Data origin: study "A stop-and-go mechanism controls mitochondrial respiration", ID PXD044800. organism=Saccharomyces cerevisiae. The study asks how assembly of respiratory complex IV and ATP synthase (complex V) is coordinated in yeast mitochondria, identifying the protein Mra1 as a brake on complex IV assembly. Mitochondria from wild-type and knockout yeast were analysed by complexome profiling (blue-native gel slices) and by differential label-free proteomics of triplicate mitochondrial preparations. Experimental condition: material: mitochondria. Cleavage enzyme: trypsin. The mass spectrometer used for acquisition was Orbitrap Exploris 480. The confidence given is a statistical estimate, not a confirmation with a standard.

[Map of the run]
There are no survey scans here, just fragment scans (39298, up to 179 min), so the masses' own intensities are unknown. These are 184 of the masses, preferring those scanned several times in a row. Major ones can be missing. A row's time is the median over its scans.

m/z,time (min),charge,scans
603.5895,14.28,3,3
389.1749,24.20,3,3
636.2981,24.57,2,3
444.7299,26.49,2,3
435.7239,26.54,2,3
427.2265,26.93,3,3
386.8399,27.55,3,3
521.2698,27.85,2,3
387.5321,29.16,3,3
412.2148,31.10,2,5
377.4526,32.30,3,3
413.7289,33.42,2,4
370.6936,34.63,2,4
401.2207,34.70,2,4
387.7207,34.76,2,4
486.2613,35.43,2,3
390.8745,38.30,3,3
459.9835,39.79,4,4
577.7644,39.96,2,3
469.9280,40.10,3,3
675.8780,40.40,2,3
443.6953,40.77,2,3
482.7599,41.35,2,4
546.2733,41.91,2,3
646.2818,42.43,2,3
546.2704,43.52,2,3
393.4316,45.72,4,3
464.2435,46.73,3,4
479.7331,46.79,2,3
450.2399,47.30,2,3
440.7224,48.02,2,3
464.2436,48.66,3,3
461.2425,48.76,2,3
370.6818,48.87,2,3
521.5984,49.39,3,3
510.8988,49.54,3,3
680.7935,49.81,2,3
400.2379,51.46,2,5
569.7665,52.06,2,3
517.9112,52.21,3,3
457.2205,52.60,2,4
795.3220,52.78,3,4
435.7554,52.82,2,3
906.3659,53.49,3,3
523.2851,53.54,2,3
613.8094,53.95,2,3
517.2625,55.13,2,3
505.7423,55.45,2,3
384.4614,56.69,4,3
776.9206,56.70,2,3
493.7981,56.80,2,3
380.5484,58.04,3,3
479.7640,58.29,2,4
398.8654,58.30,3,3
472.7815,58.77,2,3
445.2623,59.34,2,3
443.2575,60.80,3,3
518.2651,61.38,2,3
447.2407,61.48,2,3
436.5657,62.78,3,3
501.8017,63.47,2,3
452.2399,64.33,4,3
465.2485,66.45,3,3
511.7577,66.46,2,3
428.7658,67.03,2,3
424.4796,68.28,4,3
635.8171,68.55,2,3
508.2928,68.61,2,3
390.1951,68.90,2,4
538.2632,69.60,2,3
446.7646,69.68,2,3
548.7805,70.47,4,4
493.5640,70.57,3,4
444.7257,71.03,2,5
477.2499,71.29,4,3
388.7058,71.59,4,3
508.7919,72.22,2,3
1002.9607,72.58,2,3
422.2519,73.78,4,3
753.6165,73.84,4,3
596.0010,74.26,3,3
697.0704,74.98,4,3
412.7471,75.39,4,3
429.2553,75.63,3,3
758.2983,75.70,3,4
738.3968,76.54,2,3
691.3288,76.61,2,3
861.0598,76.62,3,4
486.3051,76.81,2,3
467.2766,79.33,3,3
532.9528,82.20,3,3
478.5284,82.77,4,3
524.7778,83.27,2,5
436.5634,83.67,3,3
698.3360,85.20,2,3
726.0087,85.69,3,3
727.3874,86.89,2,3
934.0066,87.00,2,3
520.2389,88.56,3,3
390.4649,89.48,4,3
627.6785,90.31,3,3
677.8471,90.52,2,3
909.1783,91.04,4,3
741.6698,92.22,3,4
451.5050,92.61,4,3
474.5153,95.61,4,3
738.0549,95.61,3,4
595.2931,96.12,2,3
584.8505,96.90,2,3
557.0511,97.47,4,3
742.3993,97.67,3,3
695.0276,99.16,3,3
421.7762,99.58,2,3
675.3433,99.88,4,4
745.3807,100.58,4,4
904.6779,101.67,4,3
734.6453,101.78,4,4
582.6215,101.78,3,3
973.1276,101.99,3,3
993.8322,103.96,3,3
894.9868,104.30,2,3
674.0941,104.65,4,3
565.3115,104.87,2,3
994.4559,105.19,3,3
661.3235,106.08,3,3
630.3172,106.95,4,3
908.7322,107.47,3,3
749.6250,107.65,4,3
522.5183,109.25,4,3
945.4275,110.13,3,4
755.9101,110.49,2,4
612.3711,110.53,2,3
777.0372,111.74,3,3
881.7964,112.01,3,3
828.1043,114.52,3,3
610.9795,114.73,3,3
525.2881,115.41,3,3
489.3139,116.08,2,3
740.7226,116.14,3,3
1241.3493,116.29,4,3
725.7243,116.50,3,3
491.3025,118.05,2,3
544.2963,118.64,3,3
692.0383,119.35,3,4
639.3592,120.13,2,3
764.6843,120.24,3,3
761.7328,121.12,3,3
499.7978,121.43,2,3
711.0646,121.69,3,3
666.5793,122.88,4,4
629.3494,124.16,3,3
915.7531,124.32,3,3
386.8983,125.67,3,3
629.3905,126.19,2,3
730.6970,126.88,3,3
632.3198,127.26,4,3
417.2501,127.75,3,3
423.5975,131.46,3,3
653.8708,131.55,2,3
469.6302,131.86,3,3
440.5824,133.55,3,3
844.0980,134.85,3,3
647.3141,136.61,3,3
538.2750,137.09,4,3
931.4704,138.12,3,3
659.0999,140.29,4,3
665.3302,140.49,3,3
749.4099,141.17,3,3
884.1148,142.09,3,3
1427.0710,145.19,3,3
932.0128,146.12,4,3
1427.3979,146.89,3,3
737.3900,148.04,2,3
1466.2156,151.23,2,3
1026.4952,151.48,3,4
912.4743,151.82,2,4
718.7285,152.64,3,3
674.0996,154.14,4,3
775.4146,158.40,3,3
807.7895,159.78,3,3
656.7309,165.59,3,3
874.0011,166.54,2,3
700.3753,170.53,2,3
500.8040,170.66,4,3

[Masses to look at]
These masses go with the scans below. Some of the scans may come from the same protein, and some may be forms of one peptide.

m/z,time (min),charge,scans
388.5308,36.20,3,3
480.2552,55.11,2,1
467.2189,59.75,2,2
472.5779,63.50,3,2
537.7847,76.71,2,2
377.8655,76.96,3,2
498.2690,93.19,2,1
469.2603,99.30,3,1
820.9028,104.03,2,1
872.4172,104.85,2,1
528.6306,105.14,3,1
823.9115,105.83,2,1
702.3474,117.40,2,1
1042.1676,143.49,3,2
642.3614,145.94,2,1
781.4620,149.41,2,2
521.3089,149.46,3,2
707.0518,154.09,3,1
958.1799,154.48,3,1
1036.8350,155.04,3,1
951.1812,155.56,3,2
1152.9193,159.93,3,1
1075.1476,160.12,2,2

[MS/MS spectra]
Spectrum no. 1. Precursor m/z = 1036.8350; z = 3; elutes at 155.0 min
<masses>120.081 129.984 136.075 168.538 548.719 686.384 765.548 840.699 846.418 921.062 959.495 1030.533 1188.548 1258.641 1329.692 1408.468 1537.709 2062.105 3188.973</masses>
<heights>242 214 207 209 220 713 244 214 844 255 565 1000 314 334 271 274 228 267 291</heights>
First choice: YKNSVYM[Oxidation]GSAAMAEFLADIALC[Carbamidomethyl]PLEATR
Confidence in the match: fairly confident
Close rivals: YKNSVYMGSAAM[Oxidation]AEFLADIALC[Carbamidomethyl]PLEATR - doubtful
From: Mitochondrial phosphate carrier protein (MIR1, P23641)
Peak labels, assuming the first: y9 at 1030.533 | y7 at 846.418 | y6 at 686.384 | y8 at 959.495 | y11 at 1258.641 | b11 at 1188.548 | y12 at 1329.692 | imm. F at 120.081 | imm. Y at 136.075

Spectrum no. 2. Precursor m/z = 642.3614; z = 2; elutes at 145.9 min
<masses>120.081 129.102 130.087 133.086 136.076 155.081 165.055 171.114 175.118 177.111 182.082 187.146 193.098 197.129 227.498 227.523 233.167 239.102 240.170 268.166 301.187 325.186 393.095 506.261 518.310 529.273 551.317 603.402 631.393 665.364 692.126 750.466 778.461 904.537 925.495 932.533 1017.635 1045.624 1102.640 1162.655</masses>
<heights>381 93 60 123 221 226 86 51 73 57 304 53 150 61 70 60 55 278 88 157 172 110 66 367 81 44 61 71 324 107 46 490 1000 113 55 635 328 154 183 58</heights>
First choice: RLFTLFPGLGY
Confidence in the match: confident
From: Mitochondrial GTP/GDP carrier protein 1 (GGC1, P38988)
Peak labels: b6 at 778.461 | b8 at 932.533 | a6 at 750.466 | imm. F at 120.081 | y5 at 506.261 | b5 at 631.393 | y1 at 182.082 | y2 at 239.102 | internal PG at 155.081 | imm. Y at 136.076 | b10 at 1102.640 | internal PGL at 268.166 | b9 at 1045.624 | a8 at 904.537 | internal PGLG at 325.186 | b4 at 518.310 | a5 at 603.402 | internal GL at 171.114

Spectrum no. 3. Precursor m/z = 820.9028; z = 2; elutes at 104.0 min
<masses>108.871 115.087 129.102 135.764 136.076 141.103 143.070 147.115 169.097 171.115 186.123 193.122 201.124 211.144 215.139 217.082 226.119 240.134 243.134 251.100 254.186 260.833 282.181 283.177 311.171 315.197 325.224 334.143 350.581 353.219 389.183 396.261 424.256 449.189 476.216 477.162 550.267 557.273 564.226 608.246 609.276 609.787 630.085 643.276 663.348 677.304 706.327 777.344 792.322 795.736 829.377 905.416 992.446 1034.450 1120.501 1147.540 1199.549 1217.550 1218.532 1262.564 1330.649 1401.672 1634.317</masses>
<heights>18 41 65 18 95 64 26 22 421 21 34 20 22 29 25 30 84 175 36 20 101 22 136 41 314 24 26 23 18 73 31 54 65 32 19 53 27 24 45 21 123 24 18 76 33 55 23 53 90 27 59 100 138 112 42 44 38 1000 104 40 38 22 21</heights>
First choice: AAPAIPQYSVSDYMK
Confidence in the match: confident
From: Mitochondrial phosphate carrier protein (MIR1, P23641)
Peak labels: y10 at 1217.550 | internal AP at 169.097 | b4 at 311.171 | b3 at 240.134 | y8 at 992.446 | internal PAI at 282.181 | y10(2+) at 609.276 | imm. Y at 136.076 | internal PQ at 226.119 | y5 at 643.276 | internal APAI at 353.219 | y1-H2O at 129.102 | b5 at 424.256 | internal AP-CO at 141.103 | y7 at 829.377 | a5 at 396.261 | y9 at 1120.501 | a4 at 283.177 | a2 at 115.087 | y11 at 1330.649 | y10-H2O at 1199.549 | internal PQY at 389.183 | internal IP at 211.144 | y1 at 147.115 | y12 at 1401.672 | internal PQYS at 476.216

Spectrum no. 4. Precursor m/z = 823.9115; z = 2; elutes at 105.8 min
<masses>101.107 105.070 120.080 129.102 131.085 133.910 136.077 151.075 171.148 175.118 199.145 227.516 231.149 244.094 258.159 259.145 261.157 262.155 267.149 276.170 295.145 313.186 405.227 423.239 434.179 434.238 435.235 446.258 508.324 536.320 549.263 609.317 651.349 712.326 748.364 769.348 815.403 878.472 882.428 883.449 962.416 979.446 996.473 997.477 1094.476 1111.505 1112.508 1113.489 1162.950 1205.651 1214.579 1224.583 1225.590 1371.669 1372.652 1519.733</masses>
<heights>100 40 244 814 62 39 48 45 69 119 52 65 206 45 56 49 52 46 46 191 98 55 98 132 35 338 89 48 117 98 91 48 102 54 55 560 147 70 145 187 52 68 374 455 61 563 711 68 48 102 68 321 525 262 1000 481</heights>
First choice: KFFIDNLGYDTASR
Confidence in the match: confident
From: Mitochondrial phosphate carrier protein (MIR1, P23641)
Peak labels: y10 M+1 at 1112.508 | y10 at 1111.505 | y7 at 769.348 | y9 M+1 at 997.477 | y9 at 996.473 | y4 at 434.238 | y11 at 1224.583 | y12 at 1371.669 | imm. F at 120.080 | b2 at 276.170 | precursor-NH3(2+) at 815.403 | y8 at 882.428 | b3 at 423.239 | y1 at 175.118 | a4 at 508.324 | b5 at 651.349 | a1 at 101.107 | b4 at 536.320 | internal FF at 295.145 | b3-H2O at 405.227 | y5 at 549.263 | b7 at 878.472 | y9-NH3 at 979.446 | y10-NH3 at 1094.476 | b2-H2O at 258.159 | b6-NH3 at 748.364 | y6 at 712.326 | b2-NH3 at 259.145 | imm. Y at 136.077 | internal FF-CO at 267.149 | y2 at 262.155

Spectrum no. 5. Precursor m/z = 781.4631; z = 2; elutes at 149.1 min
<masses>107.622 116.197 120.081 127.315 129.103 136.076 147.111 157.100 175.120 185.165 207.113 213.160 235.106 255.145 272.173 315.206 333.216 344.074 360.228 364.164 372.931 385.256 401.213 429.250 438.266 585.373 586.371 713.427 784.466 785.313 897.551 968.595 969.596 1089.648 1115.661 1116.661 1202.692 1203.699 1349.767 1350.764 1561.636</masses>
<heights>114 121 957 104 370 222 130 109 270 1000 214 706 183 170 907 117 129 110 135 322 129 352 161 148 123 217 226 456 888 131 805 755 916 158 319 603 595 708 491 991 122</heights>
First choice: LVFSFALAQSLIPR
Confidence in the match: fairly confident
From: Mitochondrial GTP/GDP carrier protein 1 (GGC1, P38988)
Peak labels: a2 at 185.165 | imm. F at 120.081 | y9 M+1 at 969.596 | y2 at 272.173 | y7 at 784.466 | y8 at 897.551 | y9 at 968.595 | y11 M+1 at 1203.699 | b2 at 213.160 | y11 at 1202.692 | y12 at 1349.767 | y6 at 713.427 | y3 at 385.256 | y10 at 1115.661 | y1 at 175.120 | y5 at 585.373 | internal FS-CO at 207.113 | internal FS at 235.106 | y2-NH3 at 255.145 | b4-H2O at 429.250 | b3 at 360.228

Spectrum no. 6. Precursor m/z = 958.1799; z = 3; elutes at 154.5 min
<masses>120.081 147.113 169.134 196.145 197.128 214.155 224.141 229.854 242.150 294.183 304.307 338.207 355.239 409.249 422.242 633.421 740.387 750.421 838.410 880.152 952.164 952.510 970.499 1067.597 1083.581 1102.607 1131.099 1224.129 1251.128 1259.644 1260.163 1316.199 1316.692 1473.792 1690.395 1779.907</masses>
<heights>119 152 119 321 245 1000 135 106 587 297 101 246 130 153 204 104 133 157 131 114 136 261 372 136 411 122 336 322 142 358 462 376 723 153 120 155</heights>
First choice: not identified

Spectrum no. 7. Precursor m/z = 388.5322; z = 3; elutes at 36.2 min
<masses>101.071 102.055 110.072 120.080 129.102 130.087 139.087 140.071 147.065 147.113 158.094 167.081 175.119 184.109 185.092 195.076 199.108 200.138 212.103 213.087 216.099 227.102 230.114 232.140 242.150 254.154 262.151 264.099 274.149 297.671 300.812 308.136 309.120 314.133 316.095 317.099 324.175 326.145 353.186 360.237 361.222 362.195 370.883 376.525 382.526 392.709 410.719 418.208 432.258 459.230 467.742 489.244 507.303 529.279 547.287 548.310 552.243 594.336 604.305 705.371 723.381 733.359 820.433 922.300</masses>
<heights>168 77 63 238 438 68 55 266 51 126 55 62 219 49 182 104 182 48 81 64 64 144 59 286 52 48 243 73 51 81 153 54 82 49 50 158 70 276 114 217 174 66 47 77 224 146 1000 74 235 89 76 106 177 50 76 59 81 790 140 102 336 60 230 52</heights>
First choice: QTNPESFKGR
Confidence in the match: confident
From: Mitochondrial GTP/GDP carrier protein 1 (GGC1, P38988)
Peak labels: y7(2+) at 410.719 | y5 at 594.336 | y6 at 723.381 | y2 at 232.140 | b3-H2O at 326.145 | imm. F at 120.080 | y7 at 820.433 | precursor-H2O(3+) at 382.526 | y1 at 175.119 | y3 at 360.237 | internal PE-CO at 199.108 | y4 at 507.303 | a1 at 101.071 | internal PE at 227.102 | y6-H2O(2+) at 353.186 | y6-H2O at 705.371 | y8-NH3(2+) at 459.230 | b2-H2O at 212.103 | b5-H2O at 552.243 | y5(2+) at 297.671 | imm. E at 102.055 | y8(2+) at 467.742 | y6(2+) at 362.195 | internal TN at 216.099 | b2-NH3 at 213.087 | b2 at 230.114 | y1-NH3 at 158.094 | y7(3+) at 274.149 | internal PES at 314.133 | y4(2+) at 254.154

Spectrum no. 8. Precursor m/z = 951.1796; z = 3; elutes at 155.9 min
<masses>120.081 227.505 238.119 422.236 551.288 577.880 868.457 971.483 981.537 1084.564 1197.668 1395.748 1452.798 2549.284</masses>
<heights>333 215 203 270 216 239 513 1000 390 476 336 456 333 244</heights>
First choice: QIIAGEGAGALLTGFGPTLLGYSIQ[Deamidated]GAFK
Confidence in the match: fairly confident
From: Mitochondrial phosphate carrier protein (MIR1, P23641)
Peak labels: y9 at 971.483 | b10 at 868.457 | y10 at 1084.564 | y13 at 1395.748 | b11 at 981.537 | y11 at 1197.668 | y14 at 1452.798 | imm. F at 120.081 | y4 at 422.236 | y5 at 551.288

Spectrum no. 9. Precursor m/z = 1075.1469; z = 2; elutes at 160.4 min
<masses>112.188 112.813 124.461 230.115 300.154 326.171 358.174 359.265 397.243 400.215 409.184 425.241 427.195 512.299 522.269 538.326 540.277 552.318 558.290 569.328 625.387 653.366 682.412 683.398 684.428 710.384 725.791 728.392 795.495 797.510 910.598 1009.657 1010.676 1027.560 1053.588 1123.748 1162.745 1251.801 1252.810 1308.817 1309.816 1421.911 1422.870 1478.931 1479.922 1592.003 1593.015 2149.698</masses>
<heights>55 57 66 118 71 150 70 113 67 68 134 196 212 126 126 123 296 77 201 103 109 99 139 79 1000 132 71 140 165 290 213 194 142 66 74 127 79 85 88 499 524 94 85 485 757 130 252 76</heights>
First choice: SAAAGSLIGIGEIVLLPLDVLK
Confidence in the match: confident
From: Mitochondrial GTP/GDP carrier protein 1 (GGC1, P38988)
Peak labels: y6 at 684.428 | y14 M+1 at 1479.922 | y12 M+1 at 1309.816 | y12 at 1308.817 | y14 at 1478.931 | b7-H2O at 540.277 | y7 at 797.510 | y8 at 910.598 | b6-H2O at 427.195 | b7 at 558.290 | internal PLDV at 425.241 | y9 at 1009.657 | internal PLD at 326.171 | b9 at 728.392 | b9-H2O at 710.384 | y15 at 1592.003 | internal PLDVL at 538.326 | b3 at 230.115 | y3 at 359.265 | b8-H2O at 653.366 | y13 at 1421.911 | y11 M+1 at 1252.810 | y11 at 1251.801 | internal IGE at 300.154 | b5 at 358.174 | b12 at 1027.560

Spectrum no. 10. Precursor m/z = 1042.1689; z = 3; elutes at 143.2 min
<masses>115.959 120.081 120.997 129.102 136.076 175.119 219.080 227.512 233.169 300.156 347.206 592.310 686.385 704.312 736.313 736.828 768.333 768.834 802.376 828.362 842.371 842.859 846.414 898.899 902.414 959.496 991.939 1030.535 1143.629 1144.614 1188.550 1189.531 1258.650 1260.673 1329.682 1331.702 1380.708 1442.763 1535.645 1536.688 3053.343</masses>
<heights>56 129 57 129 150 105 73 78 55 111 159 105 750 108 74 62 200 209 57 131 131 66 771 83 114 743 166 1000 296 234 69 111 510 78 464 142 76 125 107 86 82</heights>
Against scan 1, this peptide measures about 16.00 Da heavier. Shared peaks include that scan's b11, y6, y7, y8, y9, y11 and y12.
First choice: YKNSVYM[Oxidation]GSAAM[Oxidation]AEFLADIALC[Carbamidomethyl]PLEATR
Confidence in the match: confident
From: Mitochondrial phosphate carrier protein (MIR1, P23641)
Peak labels: y9 at 1030.535 | y7 at 846.414 | y6 at 686.385 | y8 at 959.496 | y11 at 1258.650 | y12 at 1329.682 | y10 at 1143.629 | b14(2+) M+1 at 768.834 | b14(2+) at 768.333 | y3 at 347.206 | imm. Y at 136.076 | imm. F at 120.081 | y13 at 1442.763 | b7 at 902.414 | internal LAD at 300.156 | b14 at 1535.645 | y1 at 175.119 | b5 at 592.310 | internal AM[Oxidation] at 219.080 | b11 at 1188.550

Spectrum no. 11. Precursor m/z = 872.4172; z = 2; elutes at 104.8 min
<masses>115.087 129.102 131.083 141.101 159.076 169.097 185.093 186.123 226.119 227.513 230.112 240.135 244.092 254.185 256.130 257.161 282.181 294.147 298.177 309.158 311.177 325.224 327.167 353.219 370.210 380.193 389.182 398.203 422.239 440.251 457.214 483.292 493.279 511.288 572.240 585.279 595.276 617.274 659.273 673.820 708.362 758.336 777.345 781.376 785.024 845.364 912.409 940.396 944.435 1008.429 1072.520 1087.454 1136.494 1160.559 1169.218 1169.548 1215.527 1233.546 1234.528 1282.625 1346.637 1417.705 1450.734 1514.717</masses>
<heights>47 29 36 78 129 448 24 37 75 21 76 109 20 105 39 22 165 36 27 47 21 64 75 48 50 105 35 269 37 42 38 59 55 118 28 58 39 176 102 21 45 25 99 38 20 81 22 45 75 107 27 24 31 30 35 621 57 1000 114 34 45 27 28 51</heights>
First choice: SAAPAIPQYSVSDYM[Oxidation]K
Confidence in the match: confident
From: Mitochondrial phosphate carrier protein (MIR1, P23641)
Peak labels: y10 at 1233.546 | y10-CH4SO at 1169.548 | internal AP at 169.097 | b5 at 398.203 | y10(2+) at 617.274 | internal PAI at 282.181 | b2 at 159.076 | b6 at 511.288 | internal AAP at 240.135 | y8 at 1008.429 | b5-H2O at 380.193 | y5 at 659.273 | y7 at 845.364 | internal AP-CO at 141.101 | b3 at 230.112 | internal PQ at 226.119 | b4 at 327.167 | y8-CH4SO at 944.435 | a6 at 483.292 | y10-CH4SO(2+) at 585.279 | y10-H2O at 1215.527 | b6-H2O at 493.279 | y13 at 1514.717 | a5 at 370.210 | internal APAI at 353.219 | b4-H2O at 309.158 | y11 at 1346.637 | y5-CH4SO at 595.276 | y7-CH4SO at 781.376 | y3 at 457.214 | y2 at 294.147 | a2 at 131.083 | internal PQY at 389.182 | y11-CH4SO at 1282.625 | y9 at 1136.494 | y1-H2O at 129.102 | y4 at 572.240 | y6 at 758.336 | y11(2+) at 673.820

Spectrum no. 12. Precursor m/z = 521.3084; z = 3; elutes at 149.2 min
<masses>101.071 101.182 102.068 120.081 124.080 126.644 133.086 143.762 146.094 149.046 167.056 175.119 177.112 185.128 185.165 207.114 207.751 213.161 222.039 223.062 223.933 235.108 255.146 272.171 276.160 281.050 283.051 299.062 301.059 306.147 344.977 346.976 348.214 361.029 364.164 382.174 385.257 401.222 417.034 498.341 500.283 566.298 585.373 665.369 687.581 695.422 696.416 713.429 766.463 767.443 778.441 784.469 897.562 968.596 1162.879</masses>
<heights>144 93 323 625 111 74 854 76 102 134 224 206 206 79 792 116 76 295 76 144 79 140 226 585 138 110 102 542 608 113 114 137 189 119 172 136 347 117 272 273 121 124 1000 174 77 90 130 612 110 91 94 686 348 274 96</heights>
Same neutral mass as scan 5, at another charge and at about the same time. Shared peaks include scan 5's y1, y2, y3, y5, y6, y7, y8 and y9.
First choice: LVFSFALAQSLIPR
Confidence in the match: confident
From: Mitochondrial GTP/GDP carrier protein 1 (GGC1, P38988)
Peak labels: y5 at 585.373 | a2 at 185.165 | y7 at 784.469 | imm. F at 120.081 | y6 at 713.429 | y2 at 272.171 | y8 at 897.562 | y3 at 385.257 | b2 at 213.161 | y9 at 968.596 | y4 at 498.341 | y2-NH3 at 255.146 | y1 at 175.119 | y6-H2O(2+) at 348.214 | b6 at 665.369 | internal FSF-H2O at 364.164 | imm. Q at 101.071 | internal FS at 235.108 | internal FSF at 382.174 | y6-NH3 at 696.416 | internal FS-CO at 207.114 | internal SFA at 306.147 | y7-H2O at 766.463 | b7 at 778.441 | y7-NH3 at 767.443 | y6-H2O at 695.422 | internal AL at 185.128

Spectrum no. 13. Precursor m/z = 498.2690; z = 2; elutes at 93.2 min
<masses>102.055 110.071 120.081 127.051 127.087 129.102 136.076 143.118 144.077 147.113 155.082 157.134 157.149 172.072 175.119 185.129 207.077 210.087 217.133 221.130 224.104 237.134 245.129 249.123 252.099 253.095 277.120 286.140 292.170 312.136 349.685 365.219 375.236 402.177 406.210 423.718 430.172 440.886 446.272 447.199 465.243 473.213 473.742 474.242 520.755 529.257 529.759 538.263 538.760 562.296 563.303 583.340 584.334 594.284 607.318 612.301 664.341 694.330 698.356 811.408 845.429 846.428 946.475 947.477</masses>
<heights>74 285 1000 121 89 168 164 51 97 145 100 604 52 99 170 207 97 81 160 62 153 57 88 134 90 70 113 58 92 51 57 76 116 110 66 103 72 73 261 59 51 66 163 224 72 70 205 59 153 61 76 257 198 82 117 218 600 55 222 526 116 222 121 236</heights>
First choice: ALFGGNAFAK
Confidence in the match: confident
From: Mitochondrial GTP/GDP carrier protein 1 (GGC1, P38988)
Peak labels: imm. F at 120.081 | a2 at 157.134 | y7 at 664.341 | y8 at 811.408 | b2 at 185.129 | y1-H2O at 129.102 | y1 at 147.113 | y6 at 607.318 | y3 at 365.219 | y8(2+) at 406.210

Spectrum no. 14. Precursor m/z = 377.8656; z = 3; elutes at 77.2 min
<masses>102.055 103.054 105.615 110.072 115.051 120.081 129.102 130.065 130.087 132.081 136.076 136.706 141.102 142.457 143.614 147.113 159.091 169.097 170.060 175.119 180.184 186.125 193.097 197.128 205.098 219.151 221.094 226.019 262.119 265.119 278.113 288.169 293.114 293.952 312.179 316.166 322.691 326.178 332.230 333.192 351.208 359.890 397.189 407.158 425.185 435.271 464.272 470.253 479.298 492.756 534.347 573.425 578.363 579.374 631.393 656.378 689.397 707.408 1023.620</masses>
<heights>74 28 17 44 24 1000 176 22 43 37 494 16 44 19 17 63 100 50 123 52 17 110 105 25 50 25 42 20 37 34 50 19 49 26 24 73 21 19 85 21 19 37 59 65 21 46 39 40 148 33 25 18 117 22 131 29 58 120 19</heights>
First choice: FGGYEVFK[Carbamidomethyl]K
Confidence in the match: fairly confident
From: Mitochondrial phosphate carrier protein (MIR1, P23641)
Peak labels: imm. F at 120.081 | imm. Y at 136.076 | y1-H2O at 129.102 | y3 at 479.298 | y5 at 707.408 | y4 at 578.363 | internal GY-CO at 193.097 | y2 at 332.230 | imm. E at 102.055 | internal GGYE at 407.158 | y1 at 147.113 | a4 at 397.189 | y5-H2O at 689.397 | b2 at 205.098 | internal GGY at 278.113 | internal YE at 293.114 | y1-NH3 at 130.087 | internal GY at 221.094 | b3 at 262.119 | internal YE-CO at 265.119 | y8(2+) at 492.756 | internal GG at 115.051 | internal FK[Carbamidomethyl] at 333.192 | b4 at 425.185

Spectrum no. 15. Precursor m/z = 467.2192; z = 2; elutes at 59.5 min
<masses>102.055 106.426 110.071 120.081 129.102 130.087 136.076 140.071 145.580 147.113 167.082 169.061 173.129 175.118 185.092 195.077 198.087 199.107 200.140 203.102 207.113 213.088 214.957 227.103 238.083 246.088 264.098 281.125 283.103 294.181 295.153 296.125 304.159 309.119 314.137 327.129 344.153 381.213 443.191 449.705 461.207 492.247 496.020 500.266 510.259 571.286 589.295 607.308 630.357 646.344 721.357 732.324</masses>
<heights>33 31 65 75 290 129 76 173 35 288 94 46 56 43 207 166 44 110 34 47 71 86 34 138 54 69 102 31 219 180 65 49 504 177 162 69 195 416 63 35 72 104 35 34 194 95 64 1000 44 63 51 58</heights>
First choice: [Gln->pyro-Glu]-QTNPESFK
Confidence in the match: confident
From: Mitochondrial GTP/GDP carrier protein 1 (GGC1, P38988)
Peak labels: y5 at 607.308 | y5(2+) at 304.159 | y3 at 381.213 | y1-H2O at 129.102 | y1 at 147.113 | a2 at 185.092 | y4 at 510.259 | y2 at 294.181 | b3-H2O at 309.119 | b2-H2O at 195.077 | internal PES at 314.137 | internal PE at 227.103 | y1-NH3 at 130.087 | internal PE-CO at 199.107 | y4-H2O at 492.247 | b2 at 213.088 | imm. F at 120.081 | b3 at 327.129 | y5-H2O(2+) at 295.153 | y5-H2O at 589.295 | y6 at 721.357 | internal PES-H2O at 296.125 | imm. E at 102.055

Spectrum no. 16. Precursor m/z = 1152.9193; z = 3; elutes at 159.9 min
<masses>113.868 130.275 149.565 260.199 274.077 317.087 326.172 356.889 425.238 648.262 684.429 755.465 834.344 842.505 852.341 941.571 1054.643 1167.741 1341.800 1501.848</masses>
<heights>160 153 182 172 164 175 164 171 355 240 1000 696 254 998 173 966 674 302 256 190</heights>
First choice: DYSQATWSQNFISSIVGAC[Carbamidomethyl]SSLIVSAPLDVIK
Confidence in the match: fairly confident
From: Mitochondrial GTP/GDP carrier protein 1 (GGC1, P38988)
Peak labels: y6 at 684.429 | y8 at 842.505 | y9 at 941.571 | y7 at 755.465 | y10 at 1054.643 | internal PLDV at 425.238 | y11 at 1167.741 | y13 at 1341.800 | b7-H2O at 834.344 | b6-H2O at 648.262 | y14 at 1501.848 | b7 at 852.341 | y2 at 260.199 | internal PLD at 326.172

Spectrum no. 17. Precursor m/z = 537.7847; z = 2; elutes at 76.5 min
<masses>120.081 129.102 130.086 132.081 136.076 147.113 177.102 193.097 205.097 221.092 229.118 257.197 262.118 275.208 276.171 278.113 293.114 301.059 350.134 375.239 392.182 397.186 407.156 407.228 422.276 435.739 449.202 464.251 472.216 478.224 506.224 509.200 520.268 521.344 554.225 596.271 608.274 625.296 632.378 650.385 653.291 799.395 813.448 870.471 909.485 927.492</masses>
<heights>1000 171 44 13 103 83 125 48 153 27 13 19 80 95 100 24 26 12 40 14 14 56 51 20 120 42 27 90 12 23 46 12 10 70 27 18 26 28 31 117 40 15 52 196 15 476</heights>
Against scan 14, this peptide measures about 57.02 Da lighter. Shared peaks include scan 14's b2, b3 and y1. Moved by the same mass, divided by the ion's charge: that scan's y2 to 275.208, y3 to 422.276, y4 to 521.344, y5 to 650.385, y8(2+) to 464.251.
First choice: FGGYEVFKK
Confidence in the match: confident
From: Mitochondrial phosphate carrier protein (MIR1, P23641)
Peak labels: imm. F at 120.081 | y8 at 927.492 | y7 at 870.471 | y1-H2O at 129.102 | b2 at 205.097 | a2 at 177.102 | y3 at 422.276 | y5 at 650.385 | imm. Y at 136.076 | internal FK at 276.171 | y2 at 275.208 | y8(2+) at 464.251 | y1 at 147.113 | b3 at 262.118 | y4 at 521.344 | y6 at 813.448 | internal GGYE at 407.156 | internal GY-CO at 193.097 | y1-NH3 at 130.086 | y7(2+) at 435.739 | b6 at 653.291 | internal GYE at 350.134 | y5-H2O at 632.378 | a6 at 625.296 | internal GY at 221.092 | internal GYEV at 449.202 | b5 at 554.225 | internal YE at 293.114 | internal GGY at 278.113 | y6(2+) at 407.228 | y2-H2O at 257.197 | y8-H2O at 909.485 | internal YEV at 392.182 | internal VFK at 375.239 | internal EV at 229.118

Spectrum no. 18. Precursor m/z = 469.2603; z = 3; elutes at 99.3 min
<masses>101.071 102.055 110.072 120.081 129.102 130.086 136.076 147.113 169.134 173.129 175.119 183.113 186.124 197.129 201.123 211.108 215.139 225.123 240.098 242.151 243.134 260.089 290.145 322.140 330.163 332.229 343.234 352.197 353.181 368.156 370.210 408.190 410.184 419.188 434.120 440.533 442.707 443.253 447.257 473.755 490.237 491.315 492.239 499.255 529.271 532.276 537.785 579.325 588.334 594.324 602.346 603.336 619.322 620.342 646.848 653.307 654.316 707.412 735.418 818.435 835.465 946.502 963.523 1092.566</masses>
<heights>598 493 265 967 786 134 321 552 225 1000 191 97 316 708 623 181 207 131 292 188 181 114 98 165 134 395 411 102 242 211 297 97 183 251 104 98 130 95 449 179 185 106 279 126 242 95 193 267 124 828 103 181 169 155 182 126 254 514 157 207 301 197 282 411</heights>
First choice: LSLEQQLFDGKK
Confidence in the match: confident
From: Cardiolipin-specific deacylase 1, mitochondrial (CLD1, P53264)
Peak labels: a2 at 173.129 | imm. F at 120.081 | y5 at 594.324 | y1-H2O at 129.102 | b2 at 201.123 | imm. Q at 101.071 | y1 at 147.113 | y6 at 707.412 | imm. E at 102.055 | y4 at 447.257 | y9 at 1092.566 | y3 at 332.229 | internal GK at 186.124 | y7 at 835.465 | internal QQL at 370.210 | y8 at 963.523 | internal LE-CO at 215.139 | y7-NH3 at 818.435 | y8-NH3 at 946.502 | y9-H2O(2+) at 537.785 | internal QL at 242.151 | y11(2+) at 646.848 | y10(2+) at 603.336 | internal LE at 243.134 | y8-NH3(2+) at 473.755 | y1-NH3 at 130.086 | internal LE-H2O at 225.123 | internal LEQQ at 499.255 | b2-H2O at 183.113 | b4 at 443.253

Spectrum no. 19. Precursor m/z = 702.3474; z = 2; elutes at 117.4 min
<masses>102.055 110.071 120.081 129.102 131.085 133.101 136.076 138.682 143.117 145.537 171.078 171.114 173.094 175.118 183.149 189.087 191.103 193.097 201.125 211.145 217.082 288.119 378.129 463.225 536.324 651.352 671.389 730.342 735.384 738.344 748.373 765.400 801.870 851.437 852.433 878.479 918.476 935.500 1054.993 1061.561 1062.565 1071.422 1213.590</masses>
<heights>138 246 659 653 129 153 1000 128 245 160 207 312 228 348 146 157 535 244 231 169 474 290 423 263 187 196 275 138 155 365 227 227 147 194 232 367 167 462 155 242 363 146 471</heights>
Compared with scan 4, the neutral mass is about 243.13 Da lighter. Shared peaks include scan 4's b4, b5 and b7. Shifted by that mass: that scan's y4 to 191.103 (y2 here).
First choice: KFFIDNLGYDTA
Confidence in the match: confident
From: Mitochondrial phosphate carrier protein (MIR1, P23641)
Peak labels: imm. Y at 136.076 | imm. F at 120.081 | y2 at 191.103 | internal DT at 217.082 | b10 at 1213.590 | b8 at 935.500 | b7 at 878.479 | internal LG at 171.114 | y3-H2O at 288.119 | internal LG-CO at 143.117 | y2-H2O at 173.094 | b6-NH3 at 748.373 | b6 at 765.400 | b5 at 651.352 | b4 at 536.324 | b8-NH3 at 918.476 | internal DT-CO at 189.087

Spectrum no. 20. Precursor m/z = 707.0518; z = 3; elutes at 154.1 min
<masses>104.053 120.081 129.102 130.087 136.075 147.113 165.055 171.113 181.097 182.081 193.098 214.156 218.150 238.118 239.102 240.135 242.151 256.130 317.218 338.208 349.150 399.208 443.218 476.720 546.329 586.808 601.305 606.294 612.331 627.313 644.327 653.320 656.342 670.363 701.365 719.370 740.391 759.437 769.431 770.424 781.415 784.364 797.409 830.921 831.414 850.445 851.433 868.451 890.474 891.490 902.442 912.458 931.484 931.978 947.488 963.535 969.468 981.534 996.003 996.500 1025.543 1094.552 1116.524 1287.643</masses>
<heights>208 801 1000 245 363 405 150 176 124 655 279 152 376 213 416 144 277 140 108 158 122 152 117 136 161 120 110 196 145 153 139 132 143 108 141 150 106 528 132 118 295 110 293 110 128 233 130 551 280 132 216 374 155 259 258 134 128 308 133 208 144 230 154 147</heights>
Relative to scan 8, this peptide measures about 732.38 Da lighter. Recurring here: scan 8's b10 and b11. Moved by the same mass: scan 8's y9 to 239.102 (y2 here).
First choice: QIIAGEGAGALLTGFGPTLLGY
Confidence in the match: fairly confident
From: Mitochondrial phosphate carrier protein (MIR1, P23641)
Peak labels: imm. F at 120.081 | y1 at 182.081 | b10 at 868.451 | y2 at 239.102 | imm. Y at 136.075 | b11 at 981.534 | b9 at 797.409 | b2 at 242.151 | b10-H2O at 850.445 | internal GPT-H2O at 238.118 | b3-NH3 at 338.208 | a2 at 214.156 | b6 at 612.331 | internal GPT at 256.130 | b11-H2O at 963.535 | b10-NH3 at 851.433 | b8 at 740.391

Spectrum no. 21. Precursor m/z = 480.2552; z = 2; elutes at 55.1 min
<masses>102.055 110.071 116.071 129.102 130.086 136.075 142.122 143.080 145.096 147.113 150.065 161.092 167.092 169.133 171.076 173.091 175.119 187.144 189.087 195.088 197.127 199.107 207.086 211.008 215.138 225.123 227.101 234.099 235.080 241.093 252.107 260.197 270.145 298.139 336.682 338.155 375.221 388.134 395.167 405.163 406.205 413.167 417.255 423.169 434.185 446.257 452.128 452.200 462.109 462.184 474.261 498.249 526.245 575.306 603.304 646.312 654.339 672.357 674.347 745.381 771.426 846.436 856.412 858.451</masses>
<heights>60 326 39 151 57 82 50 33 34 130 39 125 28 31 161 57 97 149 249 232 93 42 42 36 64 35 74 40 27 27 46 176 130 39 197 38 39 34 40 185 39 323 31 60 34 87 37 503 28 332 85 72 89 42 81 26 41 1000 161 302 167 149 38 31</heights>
First choice: TSVPEADLK
Confidence in the match: confident
From: Cardiolipin-specific deacylase 1, mitochondrial (CLD1, P53264)
Peak labels: y6 at 672.357 | internal PEAD at 413.167 | b2 at 189.087 | y6(2+) at 336.682 | y2 at 260.197 | y7 at 771.426 | b2-H2O at 171.076 | y1-H2O at 129.102 | b3-H2O at 270.145 | y1 at 147.113 | a2 at 161.092 | y4 at 446.257 | imm. E at 102.055 | y1-NH3 at 130.086 | y5 at 575.306 | y6-H2O at 654.339 | internal PEA at 298.139 | y3 at 375.221 | y8 at 858.451

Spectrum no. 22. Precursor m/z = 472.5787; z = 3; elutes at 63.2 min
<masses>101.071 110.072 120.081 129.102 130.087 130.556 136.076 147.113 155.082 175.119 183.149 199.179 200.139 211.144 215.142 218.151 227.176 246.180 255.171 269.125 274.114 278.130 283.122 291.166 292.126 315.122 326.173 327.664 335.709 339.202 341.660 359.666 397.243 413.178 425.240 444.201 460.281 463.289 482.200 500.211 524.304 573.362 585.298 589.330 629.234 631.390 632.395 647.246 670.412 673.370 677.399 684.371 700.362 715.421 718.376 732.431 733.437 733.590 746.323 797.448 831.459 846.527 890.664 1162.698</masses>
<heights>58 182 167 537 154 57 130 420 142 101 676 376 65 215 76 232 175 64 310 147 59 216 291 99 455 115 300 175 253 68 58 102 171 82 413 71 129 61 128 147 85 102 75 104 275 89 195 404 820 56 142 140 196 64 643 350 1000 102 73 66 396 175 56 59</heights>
First choice: STHSSM[Oxidation]VPIDVVK
Confidence in the match: confident
From: Mitochondrial phosphate carrier protein (MIR1, P23641)
Peak labels: y6 at 670.412 | y1-H2O at 129.102 | y1 at 147.113 | internal VPID at 425.240 | b6 at 647.246 | internal PID at 326.173 | b6-H2O at 629.234 | y6(2+) at 335.709 | imm. H at 110.072 | y1-NH3 at 130.087 | b5 at 500.211 | y4 at 460.281 | b5-H2O at 482.200 | b6-H2O(2+) at 315.122 | y5 at 573.362 | b4 at 413.178 | b7 at 746.323 | y2 at 246.180

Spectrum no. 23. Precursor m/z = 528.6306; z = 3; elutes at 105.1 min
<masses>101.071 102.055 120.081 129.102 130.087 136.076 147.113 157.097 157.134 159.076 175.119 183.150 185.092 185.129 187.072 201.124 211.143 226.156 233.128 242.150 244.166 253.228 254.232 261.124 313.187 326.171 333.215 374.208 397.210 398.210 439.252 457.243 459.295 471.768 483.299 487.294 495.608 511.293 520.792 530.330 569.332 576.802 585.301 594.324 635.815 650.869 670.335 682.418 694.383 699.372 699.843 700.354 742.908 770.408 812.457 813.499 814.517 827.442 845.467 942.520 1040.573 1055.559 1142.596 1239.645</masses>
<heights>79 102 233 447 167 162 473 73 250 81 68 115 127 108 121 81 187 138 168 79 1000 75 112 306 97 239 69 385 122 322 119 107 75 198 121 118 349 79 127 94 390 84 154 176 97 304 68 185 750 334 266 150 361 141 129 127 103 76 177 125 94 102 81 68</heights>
First choice: VPSLFPRPLEDSVK
Confidence in the match: confident
From: Cardiolipin-specific deacylase 1, mitochondrial (CLD1, P53264)
Peak labels: y12(2+) at 694.383 | y1 at 147.113 | y1-H2O at 129.102 | y13(2+) at 742.908 | y13(3+) at 495.608 | y11(2+) at 650.869 | imm. F at 120.081 | y10(2+) at 594.324 | y1-NH3 at 130.087 | y9(2+) at 520.792 | b8-NH3(2+) at 439.252 | imm. E at 102.055 | y9 at 1040.573 | y3 at 333.215

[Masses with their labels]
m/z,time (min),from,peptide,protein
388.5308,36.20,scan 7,QTNPESFKGR,GGC1
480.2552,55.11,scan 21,TSVPEADLK,CLD1
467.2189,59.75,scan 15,[Gln->pyro-Glu]-QTNPESFK,GGC1
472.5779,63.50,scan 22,STHSSM[Oxidation]VPIDVVK,MIR1
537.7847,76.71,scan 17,FGGYEVFKK,MIR1
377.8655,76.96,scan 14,FGGYEVFK[Carbamidomethyl]K,MIR1
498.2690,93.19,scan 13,ALFGGNAFAK,GGC1
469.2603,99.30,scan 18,LSLEQQLFDGKK,CLD1
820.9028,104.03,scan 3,AAPAIPQYSVSDYMK,MIR1
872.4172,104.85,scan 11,SAAPAIPQYSVSDYM[Oxidation]K,MIR1
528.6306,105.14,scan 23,VPSLFPRPLEDSVK,CLD1
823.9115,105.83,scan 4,KFFIDNLGYDTASR,MIR1
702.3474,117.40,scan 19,KFFIDNLGYDTA,MIR1
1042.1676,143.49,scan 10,YKNSVYM[Oxidation]GSAAM[Oxidation]AEFLADIALC[Carbamidomethyl]PLEATR,MIR1
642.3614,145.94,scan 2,RLFTLFPGLGY,GGC1
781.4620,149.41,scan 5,LVFSFALAQSLIPR,GGC1
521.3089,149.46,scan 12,LVFSFALAQSLIPR,GGC1
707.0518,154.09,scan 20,QIIAGEGAGALLTGFGPTLLGY,MIR1
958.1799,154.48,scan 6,unassigned,-
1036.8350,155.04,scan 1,YKNSVYM[Oxidation]GSAAMAEFLADIALC[Carbamidomethyl]PLEATR (site uncertain),MIR1
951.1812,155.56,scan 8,QIIAGEGAGALLTGFGPTLLGYSIQ[Deamidated]GAFK,MIR1
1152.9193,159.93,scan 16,DYSQATWSQNFISSIVGAC[Carbamidomethyl]SSLIVSAPLDVIK,GGC1
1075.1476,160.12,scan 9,SAAAGSLIGIGEIVLLPLDVLK,GGC1

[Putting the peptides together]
- Scans 1, 3, 4, 8, 10, 11, 14, 17, 19, 20 and 22: 9 peptides of Mitochondrial phosphate carrier protein (MIR1, P23641). These scans cover residues 4-19, 30-42 and 62-140 of its 311 residues.
- Scans 2, 5, 7, 9, 12, 13, 15 and 16: 7 peptides of Mitochondrial GTP/GDP carrier protein 1 (GGC1, P38988). These scans cover residues 67-77, 122-143, 147-156, 187-196, 204-235 and 280-293 of its 300 residues.
- Scans 18, 21 and 23: 3 peptides of Cardiolipin-specific deacylase 1, mitochondrial (CLD1, P53264). These scans cover residues 64-77, 133-141 and 362-373 of its 445 residues.